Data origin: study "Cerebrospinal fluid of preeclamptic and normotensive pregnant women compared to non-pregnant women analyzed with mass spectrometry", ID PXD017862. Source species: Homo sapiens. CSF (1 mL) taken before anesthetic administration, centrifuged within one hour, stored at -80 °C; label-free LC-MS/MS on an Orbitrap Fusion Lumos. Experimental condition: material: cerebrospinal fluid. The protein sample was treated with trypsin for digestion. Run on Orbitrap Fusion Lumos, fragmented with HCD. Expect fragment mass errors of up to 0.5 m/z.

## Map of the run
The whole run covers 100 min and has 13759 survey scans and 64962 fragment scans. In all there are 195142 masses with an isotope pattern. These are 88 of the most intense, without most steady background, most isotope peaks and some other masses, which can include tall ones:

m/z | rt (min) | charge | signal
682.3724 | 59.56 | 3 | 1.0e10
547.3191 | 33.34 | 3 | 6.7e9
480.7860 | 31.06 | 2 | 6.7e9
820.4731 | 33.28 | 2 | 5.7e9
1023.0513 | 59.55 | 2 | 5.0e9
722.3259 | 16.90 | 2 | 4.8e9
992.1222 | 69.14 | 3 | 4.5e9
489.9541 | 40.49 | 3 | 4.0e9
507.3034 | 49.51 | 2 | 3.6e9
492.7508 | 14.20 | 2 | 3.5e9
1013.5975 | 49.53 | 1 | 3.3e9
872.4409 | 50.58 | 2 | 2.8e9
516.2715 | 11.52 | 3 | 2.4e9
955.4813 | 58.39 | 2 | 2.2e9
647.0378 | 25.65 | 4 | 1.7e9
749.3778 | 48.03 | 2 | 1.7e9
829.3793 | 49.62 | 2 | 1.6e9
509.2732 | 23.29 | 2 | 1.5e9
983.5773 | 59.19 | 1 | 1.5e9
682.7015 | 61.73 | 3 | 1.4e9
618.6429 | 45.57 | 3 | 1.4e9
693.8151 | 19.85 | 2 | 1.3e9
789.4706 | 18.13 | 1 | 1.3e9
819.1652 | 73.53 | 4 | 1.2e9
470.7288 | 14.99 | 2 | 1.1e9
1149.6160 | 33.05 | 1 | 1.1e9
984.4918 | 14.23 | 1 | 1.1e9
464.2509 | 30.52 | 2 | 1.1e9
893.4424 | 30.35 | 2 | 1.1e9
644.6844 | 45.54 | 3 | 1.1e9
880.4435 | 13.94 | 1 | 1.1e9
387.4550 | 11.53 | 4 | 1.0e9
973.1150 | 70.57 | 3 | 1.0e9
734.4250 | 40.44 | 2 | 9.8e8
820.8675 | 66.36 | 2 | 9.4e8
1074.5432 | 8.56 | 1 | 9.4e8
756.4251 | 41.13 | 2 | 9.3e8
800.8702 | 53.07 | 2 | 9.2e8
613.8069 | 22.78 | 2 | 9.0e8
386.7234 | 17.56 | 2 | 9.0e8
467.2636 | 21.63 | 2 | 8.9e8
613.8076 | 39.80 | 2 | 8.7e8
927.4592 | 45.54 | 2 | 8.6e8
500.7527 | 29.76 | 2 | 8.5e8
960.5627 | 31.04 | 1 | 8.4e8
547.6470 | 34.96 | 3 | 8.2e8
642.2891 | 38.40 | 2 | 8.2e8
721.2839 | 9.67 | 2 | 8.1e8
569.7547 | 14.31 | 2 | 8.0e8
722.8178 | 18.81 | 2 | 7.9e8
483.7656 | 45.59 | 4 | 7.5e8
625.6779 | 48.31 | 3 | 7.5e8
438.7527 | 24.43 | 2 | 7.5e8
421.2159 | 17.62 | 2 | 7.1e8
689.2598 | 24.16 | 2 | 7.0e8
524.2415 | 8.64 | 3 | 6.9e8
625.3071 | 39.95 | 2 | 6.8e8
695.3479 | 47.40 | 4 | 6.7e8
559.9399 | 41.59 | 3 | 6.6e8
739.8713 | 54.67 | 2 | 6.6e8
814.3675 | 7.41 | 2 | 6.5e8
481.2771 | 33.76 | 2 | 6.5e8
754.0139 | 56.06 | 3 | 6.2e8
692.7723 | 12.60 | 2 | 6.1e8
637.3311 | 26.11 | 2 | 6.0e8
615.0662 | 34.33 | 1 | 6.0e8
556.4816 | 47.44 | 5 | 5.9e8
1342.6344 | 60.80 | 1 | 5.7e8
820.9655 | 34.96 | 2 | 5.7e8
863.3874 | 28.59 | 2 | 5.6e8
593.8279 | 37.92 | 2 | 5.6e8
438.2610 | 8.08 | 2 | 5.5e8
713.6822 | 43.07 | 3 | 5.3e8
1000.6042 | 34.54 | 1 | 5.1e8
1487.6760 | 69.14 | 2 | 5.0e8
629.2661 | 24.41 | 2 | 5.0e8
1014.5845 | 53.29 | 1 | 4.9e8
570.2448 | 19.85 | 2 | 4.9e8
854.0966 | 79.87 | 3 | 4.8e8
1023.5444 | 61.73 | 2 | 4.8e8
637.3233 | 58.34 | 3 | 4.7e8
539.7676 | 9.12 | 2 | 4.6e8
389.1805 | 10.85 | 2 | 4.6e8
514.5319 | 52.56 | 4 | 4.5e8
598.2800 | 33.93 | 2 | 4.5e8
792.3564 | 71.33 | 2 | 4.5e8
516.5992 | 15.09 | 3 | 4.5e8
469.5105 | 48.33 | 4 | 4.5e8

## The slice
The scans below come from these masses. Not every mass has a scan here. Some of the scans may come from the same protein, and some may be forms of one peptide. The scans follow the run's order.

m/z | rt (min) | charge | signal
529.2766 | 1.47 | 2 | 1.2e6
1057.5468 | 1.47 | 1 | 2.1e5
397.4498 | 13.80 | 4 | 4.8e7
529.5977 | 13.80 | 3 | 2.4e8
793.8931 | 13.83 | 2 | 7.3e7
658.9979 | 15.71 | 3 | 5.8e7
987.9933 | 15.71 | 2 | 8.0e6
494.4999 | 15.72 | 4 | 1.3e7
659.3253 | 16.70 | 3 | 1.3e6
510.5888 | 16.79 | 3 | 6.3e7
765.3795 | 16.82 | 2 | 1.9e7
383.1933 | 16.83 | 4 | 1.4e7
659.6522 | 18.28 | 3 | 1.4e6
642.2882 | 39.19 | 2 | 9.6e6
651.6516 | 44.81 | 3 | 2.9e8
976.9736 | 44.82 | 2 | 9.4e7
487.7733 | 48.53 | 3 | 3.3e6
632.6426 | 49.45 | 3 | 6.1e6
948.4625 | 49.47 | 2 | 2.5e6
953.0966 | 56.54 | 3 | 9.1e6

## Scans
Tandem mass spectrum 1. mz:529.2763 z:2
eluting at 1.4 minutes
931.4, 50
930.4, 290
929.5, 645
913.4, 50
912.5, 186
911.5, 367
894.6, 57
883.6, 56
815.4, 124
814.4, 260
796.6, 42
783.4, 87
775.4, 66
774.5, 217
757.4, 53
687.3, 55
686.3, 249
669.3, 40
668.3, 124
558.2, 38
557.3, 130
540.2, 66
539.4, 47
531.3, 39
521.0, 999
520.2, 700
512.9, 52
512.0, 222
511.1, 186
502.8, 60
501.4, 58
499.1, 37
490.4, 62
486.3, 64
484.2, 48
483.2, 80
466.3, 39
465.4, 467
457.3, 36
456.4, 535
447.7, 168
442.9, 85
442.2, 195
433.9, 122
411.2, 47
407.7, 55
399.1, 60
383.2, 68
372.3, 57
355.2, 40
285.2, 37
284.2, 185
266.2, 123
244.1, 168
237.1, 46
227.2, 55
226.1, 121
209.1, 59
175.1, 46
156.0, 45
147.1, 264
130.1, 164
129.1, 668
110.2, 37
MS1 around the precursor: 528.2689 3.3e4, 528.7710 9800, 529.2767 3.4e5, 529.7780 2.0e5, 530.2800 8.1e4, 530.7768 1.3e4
Possible sequences:
1) KDKEACVHK [0.99]
Fragment matches: 520.2 is precursor-H2O 2+, 129.1 is y1-H2O, 929.5 is y8, 456.4 is b8 2+ or y8-H2O 2+, 465.4 is y8 2+, 911.5 is b8, 930.4 is y8 iso1, 147.1 is y1, 814.4 is y7, 686.3 is y6, 774.5 is b7, 284.2 is y2, 244.1 is b2, 557.3 is y5, 668.3 is y6-H2O, 815.4 is y7 iso1, 266.2 is y2-H2O, 226.1 is b2-H2O, 483.2 is b4-H2O, 383.2 is y3, 540.2 is y5-NH3, 775.4 is b7 iso1, 486.3 is y4, 501.4 is b4, 372.3 is b3, 687.3 is y6 iso1, 757.4 is b7-NH3, 355.2 is b3-NH3, 558.2 is y5 iso1, 110.2 is imm(H)

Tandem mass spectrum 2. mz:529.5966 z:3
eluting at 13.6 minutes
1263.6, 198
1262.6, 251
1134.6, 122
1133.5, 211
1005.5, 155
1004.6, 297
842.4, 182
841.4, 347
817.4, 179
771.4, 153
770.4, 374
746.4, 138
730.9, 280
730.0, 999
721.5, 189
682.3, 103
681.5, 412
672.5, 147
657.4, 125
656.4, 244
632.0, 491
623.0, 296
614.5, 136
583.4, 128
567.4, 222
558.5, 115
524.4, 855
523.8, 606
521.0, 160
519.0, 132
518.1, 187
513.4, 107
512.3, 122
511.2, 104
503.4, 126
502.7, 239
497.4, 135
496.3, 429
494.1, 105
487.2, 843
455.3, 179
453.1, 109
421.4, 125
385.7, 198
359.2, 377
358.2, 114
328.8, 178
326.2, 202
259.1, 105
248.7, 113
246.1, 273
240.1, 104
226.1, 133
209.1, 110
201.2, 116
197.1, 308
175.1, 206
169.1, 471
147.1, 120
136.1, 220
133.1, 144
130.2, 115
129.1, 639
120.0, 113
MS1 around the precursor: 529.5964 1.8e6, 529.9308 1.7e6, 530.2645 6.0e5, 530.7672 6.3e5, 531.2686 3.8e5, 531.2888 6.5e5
Possible sequences:
1) KPVEEYANC[Carbamidomethyl]HLAR [0.99]
Fragment matches: 730.0 is y12 2+, 487.2 is y12 3+, 523.8 is precursor-H2O 3+, 632.0 is y10 2+, 496.3 is y4, 681.5 is y11 2+, 359.2 is y3, 770.4 is y6, 841.4 is y7, 1004.6 is y8, 246.1 is y2, 1262.6 is y10, 656.4 is y5, 502.7 is y8 2+, 567.4 is y9 2+, 136.1 is imm(Y), 1133.5 is y9, 175.1 is y1, 1263.6 is y10 iso1, 385.7 is y6 2+, 842.4 is y7 iso1, 817.4 is b7, 328.8 is y5 2+, 1005.5 is y8 iso1, 771.4 is y6 iso1, 672.5 is y11-H2O 2+, 746.4 is b6, 497.4 is y4 iso1, 226.1 is b2, 583.4 is b5, 657.4 is y5 iso1, 421.4 is y7 2+, 1134.6 is y9 iso1, 248.7 is y4 2+, 209.1 is b2-NH3

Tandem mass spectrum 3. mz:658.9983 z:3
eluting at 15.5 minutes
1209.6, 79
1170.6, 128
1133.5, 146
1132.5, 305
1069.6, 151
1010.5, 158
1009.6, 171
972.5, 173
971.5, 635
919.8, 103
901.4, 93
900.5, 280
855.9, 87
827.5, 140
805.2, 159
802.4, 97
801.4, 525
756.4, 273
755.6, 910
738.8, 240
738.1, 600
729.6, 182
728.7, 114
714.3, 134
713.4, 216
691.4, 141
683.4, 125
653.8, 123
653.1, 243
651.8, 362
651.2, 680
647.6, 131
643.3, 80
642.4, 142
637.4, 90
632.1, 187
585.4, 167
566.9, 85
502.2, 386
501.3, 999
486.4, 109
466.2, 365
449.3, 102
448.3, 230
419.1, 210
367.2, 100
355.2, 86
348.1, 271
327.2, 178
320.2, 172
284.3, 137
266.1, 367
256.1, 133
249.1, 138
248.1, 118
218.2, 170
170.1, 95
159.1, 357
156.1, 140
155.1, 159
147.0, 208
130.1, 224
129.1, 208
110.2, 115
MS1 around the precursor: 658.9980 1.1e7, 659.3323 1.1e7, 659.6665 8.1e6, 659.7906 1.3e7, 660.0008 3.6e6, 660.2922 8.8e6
Possible sequences:
1) HQTVPQNTGGKNPDPWAK [0.99]
Fragment matches: 501.3 is y4, 755.6 is y14 2+, 738.1 is b14 2+, 502.2 is y4 iso1, 266.1 is b2, 466.2 is b4, 159.1 is imm(W), 653.1 is precursor-H2O 3+, 713.4 is y6, 129.1 is y1-H2O, 147.0 is y1, 632.1 is b12 2+, 218.2 is y2, 805.2 is y15 2+, 1069.6 is y10, 691.4 is b6, 827.5 is y7, 1170.6 is y11, 248.1 is b2-H2O, 919.8 is y17 2+, 367.2 is b3, 855.9 is y16 2+

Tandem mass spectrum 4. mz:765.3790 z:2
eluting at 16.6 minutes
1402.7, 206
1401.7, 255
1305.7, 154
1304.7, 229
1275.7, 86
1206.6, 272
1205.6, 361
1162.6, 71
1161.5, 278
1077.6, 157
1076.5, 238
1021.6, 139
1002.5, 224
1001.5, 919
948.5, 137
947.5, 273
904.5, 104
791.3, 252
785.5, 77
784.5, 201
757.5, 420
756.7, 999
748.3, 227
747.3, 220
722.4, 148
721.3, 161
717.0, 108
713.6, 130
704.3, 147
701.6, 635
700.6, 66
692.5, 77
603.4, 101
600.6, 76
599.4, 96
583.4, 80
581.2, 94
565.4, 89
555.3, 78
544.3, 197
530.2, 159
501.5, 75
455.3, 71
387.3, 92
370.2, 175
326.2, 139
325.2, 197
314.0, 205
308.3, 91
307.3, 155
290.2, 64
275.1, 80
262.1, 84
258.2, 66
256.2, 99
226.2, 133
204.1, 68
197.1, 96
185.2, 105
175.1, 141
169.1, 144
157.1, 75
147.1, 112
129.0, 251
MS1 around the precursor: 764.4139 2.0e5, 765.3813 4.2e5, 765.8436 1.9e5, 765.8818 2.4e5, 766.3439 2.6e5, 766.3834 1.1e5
Against scan 2, the neutral mass is about 57.02 Da lighter. Recurring here: scan 2's b2, b5 and y1. Moved by the same mass: scan 2's y5 to 599.4, y7 to 784.5, y8 to 947.5, y9 to 1076.5, y10 to 1205.6.
Possible sequences:
1) KPVEEYANCHLAR [0.99]
Fragment matches: 756.7 is precursor-H2O 2+, 701.6 is y12 2+, 1205.6 is y10, 947.5 is y8, 1206.6 is y10 iso1, 1401.7 is y12, 1076.5 is y9, 1304.7 is y11, 1402.7 is y12 iso1, 784.5 is y7, 325.2 is b3, 1077.6 is y9 iso1, 307.3 is b3-H2O, 1305.7 is y11 iso1, 175.1 is y1, 948.5 is y8 iso1, 226.2 is b2, 603.4 is y10 2+, 599.4 is y5, 565.4 is b5-H2O, 583.4 is b5, 555.3 is a5, 692.5 is y12-H2O 2+, 785.5 is y7 iso1, 157.1 is y1-H2O

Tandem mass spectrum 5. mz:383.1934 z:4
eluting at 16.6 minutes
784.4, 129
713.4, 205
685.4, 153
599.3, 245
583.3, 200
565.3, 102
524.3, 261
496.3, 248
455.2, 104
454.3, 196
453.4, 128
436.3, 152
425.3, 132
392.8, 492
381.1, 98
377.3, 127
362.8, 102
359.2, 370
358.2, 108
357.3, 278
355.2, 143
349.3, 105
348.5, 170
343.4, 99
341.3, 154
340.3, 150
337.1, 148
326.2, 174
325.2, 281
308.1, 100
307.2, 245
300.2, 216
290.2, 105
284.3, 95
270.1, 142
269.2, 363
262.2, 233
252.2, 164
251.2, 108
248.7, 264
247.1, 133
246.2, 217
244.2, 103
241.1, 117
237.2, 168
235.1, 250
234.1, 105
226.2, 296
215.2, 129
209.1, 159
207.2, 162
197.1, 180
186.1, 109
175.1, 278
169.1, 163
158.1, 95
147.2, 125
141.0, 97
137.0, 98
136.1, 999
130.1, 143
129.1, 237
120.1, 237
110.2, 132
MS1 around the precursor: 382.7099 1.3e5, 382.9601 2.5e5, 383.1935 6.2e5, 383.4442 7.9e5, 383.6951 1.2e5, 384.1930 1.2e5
Same neutral mass as scan 4, in a different charge state and at about the same time. Shared peaks include scan 4's b2, b3, b5, y1, y5 and y7.
Possible sequences:
1) KPVEEYANCHLAR [0.99]
Fragment matches: 136.1 is imm(Y), 392.8 is y7 2+, 359.2 is y3, 226.2 is b2, 325.2 is b3, 357.3 is y6 2+, 175.1 is y1, 496.3 is y4, 307.2 is b3-H2O, 599.3 is y5, 246.2 is y2, 713.4 is y6, 583.3 is b5, 454.3 is b4, 209.1 is b2-NH3, 436.3 is b4-H2O, 110.2 is imm(H), 784.4 is y7, 565.3 is b5-H2O, 158.1 is y1-NH3

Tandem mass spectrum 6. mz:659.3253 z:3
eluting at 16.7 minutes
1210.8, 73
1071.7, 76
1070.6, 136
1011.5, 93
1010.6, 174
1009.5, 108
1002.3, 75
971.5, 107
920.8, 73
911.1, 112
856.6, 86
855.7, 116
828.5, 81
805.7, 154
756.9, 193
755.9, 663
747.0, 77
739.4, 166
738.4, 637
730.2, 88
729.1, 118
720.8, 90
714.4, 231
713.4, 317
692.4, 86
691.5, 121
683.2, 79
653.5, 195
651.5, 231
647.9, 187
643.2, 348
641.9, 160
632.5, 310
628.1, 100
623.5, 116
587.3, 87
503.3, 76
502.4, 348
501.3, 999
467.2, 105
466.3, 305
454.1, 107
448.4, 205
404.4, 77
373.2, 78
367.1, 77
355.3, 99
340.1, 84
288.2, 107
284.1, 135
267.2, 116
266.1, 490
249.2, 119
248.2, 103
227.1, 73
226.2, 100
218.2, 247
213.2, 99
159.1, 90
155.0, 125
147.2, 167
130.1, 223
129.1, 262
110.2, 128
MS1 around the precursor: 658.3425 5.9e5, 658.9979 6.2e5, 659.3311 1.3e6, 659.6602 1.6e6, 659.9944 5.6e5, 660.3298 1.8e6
Compared with scan 3, the neutral mass is about 0.98 Da heavier. The peaks in common include scan 3's b6, b12 2+, b14 2+, y1, y2, y4, y6 and y14 2+.
Possible sequences:
1) HQTVPQNTGGKN[Deamidated]PDPWAK [0.98]
Fragment matches: 501.3 is y4, 755.9 is y14 2+, 738.4 is b14 2+, 266.1 is b2, 502.4 is y4 iso1, 643.2 is y12 2+, 713.4 is y6, 632.5 is b12 2+, 466.3 is b4, 129.1 is y1-H2O, 218.2 is y2, 448.4 is b4-H2O or b13-H2O 3+, 653.5 is precursor-H2O 3+, 147.2 is y1, 805.7 is y15 2+, 1070.6 is y10, 691.5 is b6, 249.2 is b2-NH3, 623.5 is b12-H2O 2+, 911.1 is y17-H2O 2+, 467.2 is b4 iso1, 248.2 is b2-H2O, 159.1 is imm(W), 587.3 is b16 3+, 828.5 is y7, 367.1 is b3, 404.4 is y3, 747.0 is y14-H2O 2+, 1071.7 is y10 iso1

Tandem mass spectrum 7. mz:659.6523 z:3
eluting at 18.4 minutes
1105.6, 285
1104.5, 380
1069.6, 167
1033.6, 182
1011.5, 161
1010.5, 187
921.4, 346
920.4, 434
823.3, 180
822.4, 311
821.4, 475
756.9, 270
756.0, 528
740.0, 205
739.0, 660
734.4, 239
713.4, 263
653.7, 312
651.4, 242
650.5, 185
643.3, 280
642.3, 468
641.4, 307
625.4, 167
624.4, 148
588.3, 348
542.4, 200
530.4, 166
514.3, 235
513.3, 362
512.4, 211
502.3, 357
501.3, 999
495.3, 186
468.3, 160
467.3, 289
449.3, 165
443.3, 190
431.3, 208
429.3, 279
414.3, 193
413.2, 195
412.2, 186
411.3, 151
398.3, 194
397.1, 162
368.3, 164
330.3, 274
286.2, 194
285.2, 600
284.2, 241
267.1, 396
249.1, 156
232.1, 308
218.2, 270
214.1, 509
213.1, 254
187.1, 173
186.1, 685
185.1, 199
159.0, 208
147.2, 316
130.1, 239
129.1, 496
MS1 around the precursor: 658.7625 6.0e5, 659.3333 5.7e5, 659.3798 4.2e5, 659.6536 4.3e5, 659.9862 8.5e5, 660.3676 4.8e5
Compared with scan 6, this peptide measures about 0.98 Da heavier. Recurring here: scan 6's y1, y2, y4, y6 and y14 2+.
Possible sequences:
1) HQ[Deamidated]TVPQN[Deamidated]TGGKNPDPWAK [0.65]
2) HQ[Deamidated]TVPQ[Deamidated]NTGGKNPDPWAK [0.30]
3) HQ[Deamidated]TVPQNTGGKN[Deamidated]PDPWAK [0.05]
Same sequence; the site is what is uncertain.
Fragment matches, taking the likeliest candidate: 501.3 is y4, 739.0 is b14 2+, 756.0 is y14 2+, 129.1 is y1-H2O, 920.4 is y17 2+, 267.1 is b2, 502.3 is y4 iso1, 147.2 is y1, 653.7 is precursor-H2O 3+, 467.3 is b4, 218.2 is y2, 713.4 is y6, 159.0 is imm(W), 1069.6 is y10, 449.3 is b4-H2O, 368.3 is b3, 249.1 is b2-H2O

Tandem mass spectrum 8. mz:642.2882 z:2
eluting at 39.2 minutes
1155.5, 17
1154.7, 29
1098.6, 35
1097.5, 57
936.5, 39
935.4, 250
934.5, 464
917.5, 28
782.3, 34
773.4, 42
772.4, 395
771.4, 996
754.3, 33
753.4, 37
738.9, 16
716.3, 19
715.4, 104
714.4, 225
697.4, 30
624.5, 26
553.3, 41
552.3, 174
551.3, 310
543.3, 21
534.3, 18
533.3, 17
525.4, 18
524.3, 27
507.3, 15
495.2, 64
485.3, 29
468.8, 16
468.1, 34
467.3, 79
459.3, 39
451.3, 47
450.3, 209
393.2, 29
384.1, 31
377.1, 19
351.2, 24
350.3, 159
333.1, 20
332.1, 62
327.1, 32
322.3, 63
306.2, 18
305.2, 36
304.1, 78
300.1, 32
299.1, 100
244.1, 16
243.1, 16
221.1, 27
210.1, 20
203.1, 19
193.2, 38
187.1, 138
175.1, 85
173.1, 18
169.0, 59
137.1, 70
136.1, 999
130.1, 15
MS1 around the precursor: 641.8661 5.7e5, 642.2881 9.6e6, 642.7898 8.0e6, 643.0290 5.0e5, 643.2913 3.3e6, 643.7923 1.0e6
Possible sequences:
1) EGYYGYTGAFR [0.99]
Fragment matches: 136.1 is imm(Y), 771.4 is y7, 934.5 is y8, 772.4 is y7 iso1, 551.3 is y5, 935.4 is y8 iso1, 714.4 is y6, 450.3 is y4, 350.3 is b3, 187.1 is b2, 715.4 is y6 iso1, 175.1 is y1, 304.1 is y2-H2O, 495.2 is b4-H2O, 332.1 is b3-H2O, 169.0 is b2-H2O, 1097.5 is y9, 451.3 is y4 iso1, 753.4 is y7-H2O, 1098.6 is y9 iso1, 697.4 is y6-NH3, 393.2 is y3, 1154.7 is y10, 485.3 is a4, 917.5 is y8-NH3, 351.2 is b3 iso1, 533.3 is y5-H2O, 1155.5 is y10 iso1

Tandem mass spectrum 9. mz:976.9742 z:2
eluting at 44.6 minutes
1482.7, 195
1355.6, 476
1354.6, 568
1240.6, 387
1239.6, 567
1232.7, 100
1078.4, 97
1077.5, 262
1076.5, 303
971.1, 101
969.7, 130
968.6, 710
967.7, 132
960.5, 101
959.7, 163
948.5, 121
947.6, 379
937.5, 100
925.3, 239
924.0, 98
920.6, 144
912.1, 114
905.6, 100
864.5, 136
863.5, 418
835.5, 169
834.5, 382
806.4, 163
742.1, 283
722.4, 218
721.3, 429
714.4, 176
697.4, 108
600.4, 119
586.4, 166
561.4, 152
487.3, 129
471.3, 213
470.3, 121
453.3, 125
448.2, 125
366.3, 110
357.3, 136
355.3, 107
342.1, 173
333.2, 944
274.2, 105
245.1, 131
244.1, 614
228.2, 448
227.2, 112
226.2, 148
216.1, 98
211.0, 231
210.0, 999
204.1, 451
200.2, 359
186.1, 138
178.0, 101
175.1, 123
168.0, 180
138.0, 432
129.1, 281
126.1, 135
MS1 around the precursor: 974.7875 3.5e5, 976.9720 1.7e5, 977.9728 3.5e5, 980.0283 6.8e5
Possible sequences:
1) NLNEKDYELLC[Carbamidomethyl]LDGTR [0.99]
Fragment matches: 333.2 is y3, 1354.6 is y11, 1239.6 is y10, 1355.6 is y11 iso1, 228.2 is b2, 721.3 is y6, 863.5 is y14 2+, 1240.6 is y10 iso1, 834.5 is y7, 947.6 is y8, 200.2 is a2, 1076.5 is y9, 742.1 is y12 2+, 1077.5 is y9 iso1, 722.4 is y6 iso1, 471.3 is b4, 1482.7 is y12, 714.4 is b6, 342.1 is b3, 835.5 is y7 iso1, 806.4 is y13 2+, 561.4 is y5, 453.3 is b4-H2O, 448.2 is y4, 175.1 is y1, 948.5 is y8 iso1, 1232.7 is b10

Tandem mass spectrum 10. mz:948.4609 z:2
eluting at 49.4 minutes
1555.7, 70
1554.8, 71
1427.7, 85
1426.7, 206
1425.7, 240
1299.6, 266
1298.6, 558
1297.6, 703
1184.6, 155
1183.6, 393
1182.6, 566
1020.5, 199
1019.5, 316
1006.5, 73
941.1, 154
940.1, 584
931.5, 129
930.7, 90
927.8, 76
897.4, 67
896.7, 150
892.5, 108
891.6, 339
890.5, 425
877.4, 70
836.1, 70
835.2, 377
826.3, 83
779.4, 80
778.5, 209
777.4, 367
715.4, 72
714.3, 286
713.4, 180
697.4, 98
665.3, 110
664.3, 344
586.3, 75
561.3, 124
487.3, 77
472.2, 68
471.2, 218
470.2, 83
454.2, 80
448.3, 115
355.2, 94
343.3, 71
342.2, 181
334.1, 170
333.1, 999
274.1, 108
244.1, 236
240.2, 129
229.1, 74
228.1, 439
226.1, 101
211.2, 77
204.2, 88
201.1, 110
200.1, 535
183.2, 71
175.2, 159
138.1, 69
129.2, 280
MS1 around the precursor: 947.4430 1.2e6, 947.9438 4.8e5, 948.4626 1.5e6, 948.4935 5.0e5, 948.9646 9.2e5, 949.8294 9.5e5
Compared with scan 9, the neutral mass is about 57.03 Da lighter. The peaks in common include that scan's b2, b3, b4, b6, y1, y3, y4 and y5. Shifted by that mass: that scan's y6 to 664.3, y7 to 777.4, y8 to 890.5, y9 to 1019.5, y10 to 1182.6.
Possible sequences:
1) NLNEKDYELLCLDGTR [0.99]
Fragment matches: 333.1 is y3, 1297.6 is y11, 1182.6 is y10, 1298.6 is y11 iso1, 200.1 is a2, 228.1 is b2, 890.5 is y8, 1183.6 is y10 iso1, 835.2 is y14 2+, 777.4 is y7, 664.3 is y6, 1019.5 is y9, 714.3 is b6, 1425.7 is y12, 471.2 is b4, 778.5 is y7 iso1, 1426.7 is y12 iso1, 1020.5 is y9 iso1, 342.2 is b3, 713.4 is y12 2+, 175.2 is y1, 561.3 is y5, 448.3 is y4, 665.3 is y6 iso1, 697.4 is b6-NH3, 454.2 is b4-NH3, 211.2 is b2-NH3, 1006.5 is b8, 715.4 is b6 iso1, 1554.8 is y13, 1555.7 is y13 iso1, 877.4 is b7, 472.2 is b4 iso1

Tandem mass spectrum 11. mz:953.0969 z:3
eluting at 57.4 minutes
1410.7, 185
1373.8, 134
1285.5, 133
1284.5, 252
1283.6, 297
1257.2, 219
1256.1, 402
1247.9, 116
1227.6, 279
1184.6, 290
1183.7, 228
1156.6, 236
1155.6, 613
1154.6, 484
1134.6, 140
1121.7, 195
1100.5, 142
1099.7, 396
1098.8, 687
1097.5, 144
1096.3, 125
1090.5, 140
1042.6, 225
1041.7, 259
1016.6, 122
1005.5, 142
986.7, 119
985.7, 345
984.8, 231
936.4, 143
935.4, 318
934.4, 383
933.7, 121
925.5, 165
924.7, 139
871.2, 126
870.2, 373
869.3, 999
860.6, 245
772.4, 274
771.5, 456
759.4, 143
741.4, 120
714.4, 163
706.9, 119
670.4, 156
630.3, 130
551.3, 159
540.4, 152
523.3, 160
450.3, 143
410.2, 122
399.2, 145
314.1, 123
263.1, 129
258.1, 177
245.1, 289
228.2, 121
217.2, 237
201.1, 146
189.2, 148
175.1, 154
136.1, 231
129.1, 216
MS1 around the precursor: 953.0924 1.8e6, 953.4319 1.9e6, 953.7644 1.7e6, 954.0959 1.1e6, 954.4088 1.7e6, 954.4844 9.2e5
Compared with scan 8, this peptide measures about 1573.71 Da heavier. The peaks in common include that scan's y1, y4, y5, y6, y7, y8, y9 and y10.
Possible sequences:
1) LCMGSGLNLCEPNNKEGYYGYTGAFR [0.99]
Fragment matches: 869.3 is y15 2+, 1098.8 is y19 2+, 1154.6 is y10, 771.5 is y7, 1256.1 is y23 2+, 934.4 is y8, 1283.6 is y11, 772.4 is y7 iso1, 1041.7 is y18 2+, 1284.5 is y11 iso1, 217.2 is b2, 136.1 is imm(Y), 1183.7 is y21 2+, 714.4 is y6, 551.3 is y5, 175.1 is y1, 189.2 is a2, 1097.5 is y9, 450.3 is y4, 759.4 is b8-NH3, 933.7 is y16 2+

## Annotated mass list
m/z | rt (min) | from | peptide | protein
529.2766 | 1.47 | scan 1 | KDKEACVHK | TF
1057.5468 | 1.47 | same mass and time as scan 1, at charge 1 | KDKEACVHK | TF
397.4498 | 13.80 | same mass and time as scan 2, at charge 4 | KPVEEYANC[Carbamidomethyl]HLAR | TF
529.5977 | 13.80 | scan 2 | KPVEEYANC[Carbamidomethyl]HLAR | TF
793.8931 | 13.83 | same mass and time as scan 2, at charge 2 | KPVEEYANC[Carbamidomethyl]HLAR | TF
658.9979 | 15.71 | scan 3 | HQTVPQNTGGKNPDPWAK | TF
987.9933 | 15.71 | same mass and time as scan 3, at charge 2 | HQTVPQNTGGKNPDPWAK | TF
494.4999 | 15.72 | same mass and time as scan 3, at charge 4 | HQTVPQNTGGKNPDPWAK | TF
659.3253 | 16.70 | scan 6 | HQTVPQNTGGKN[Deamidated]PDPWAK | TF
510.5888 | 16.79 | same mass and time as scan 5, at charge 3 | KPVEEYANCHLAR | TF
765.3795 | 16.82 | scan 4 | KPVEEYANCHLAR | TF
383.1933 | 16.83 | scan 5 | KPVEEYANCHLAR | TF
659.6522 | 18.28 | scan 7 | HQ[Deamidated]TVPQN[Deamidated]TGGKNPDPWAK (site uncertain) | TF
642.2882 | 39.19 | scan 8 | EGYYGYTGAFR | TF
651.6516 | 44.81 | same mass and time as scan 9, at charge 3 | NLNEKDYELLC[Carbamidomethyl]LDGTR | TF
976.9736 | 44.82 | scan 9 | NLNEKDYELLC[Carbamidomethyl]LDGTR | TF
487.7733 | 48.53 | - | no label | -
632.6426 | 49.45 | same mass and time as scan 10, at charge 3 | NLNEKDYELLCLDGTR | TF
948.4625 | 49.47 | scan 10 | NLNEKDYELLCLDGTR | TF
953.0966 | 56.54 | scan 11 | LCMGSGLNLCEPNNKEGYYGYTGAFR | TF

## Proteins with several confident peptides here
- Scans 1, 2, 3, 4, 5, 6, 7, 8, 9, 10 and 11: 6 peptides of Serotransferrin (TF, P02787). These scans cover residues 516-541, 554-600 and 610-618 of its 698 residues.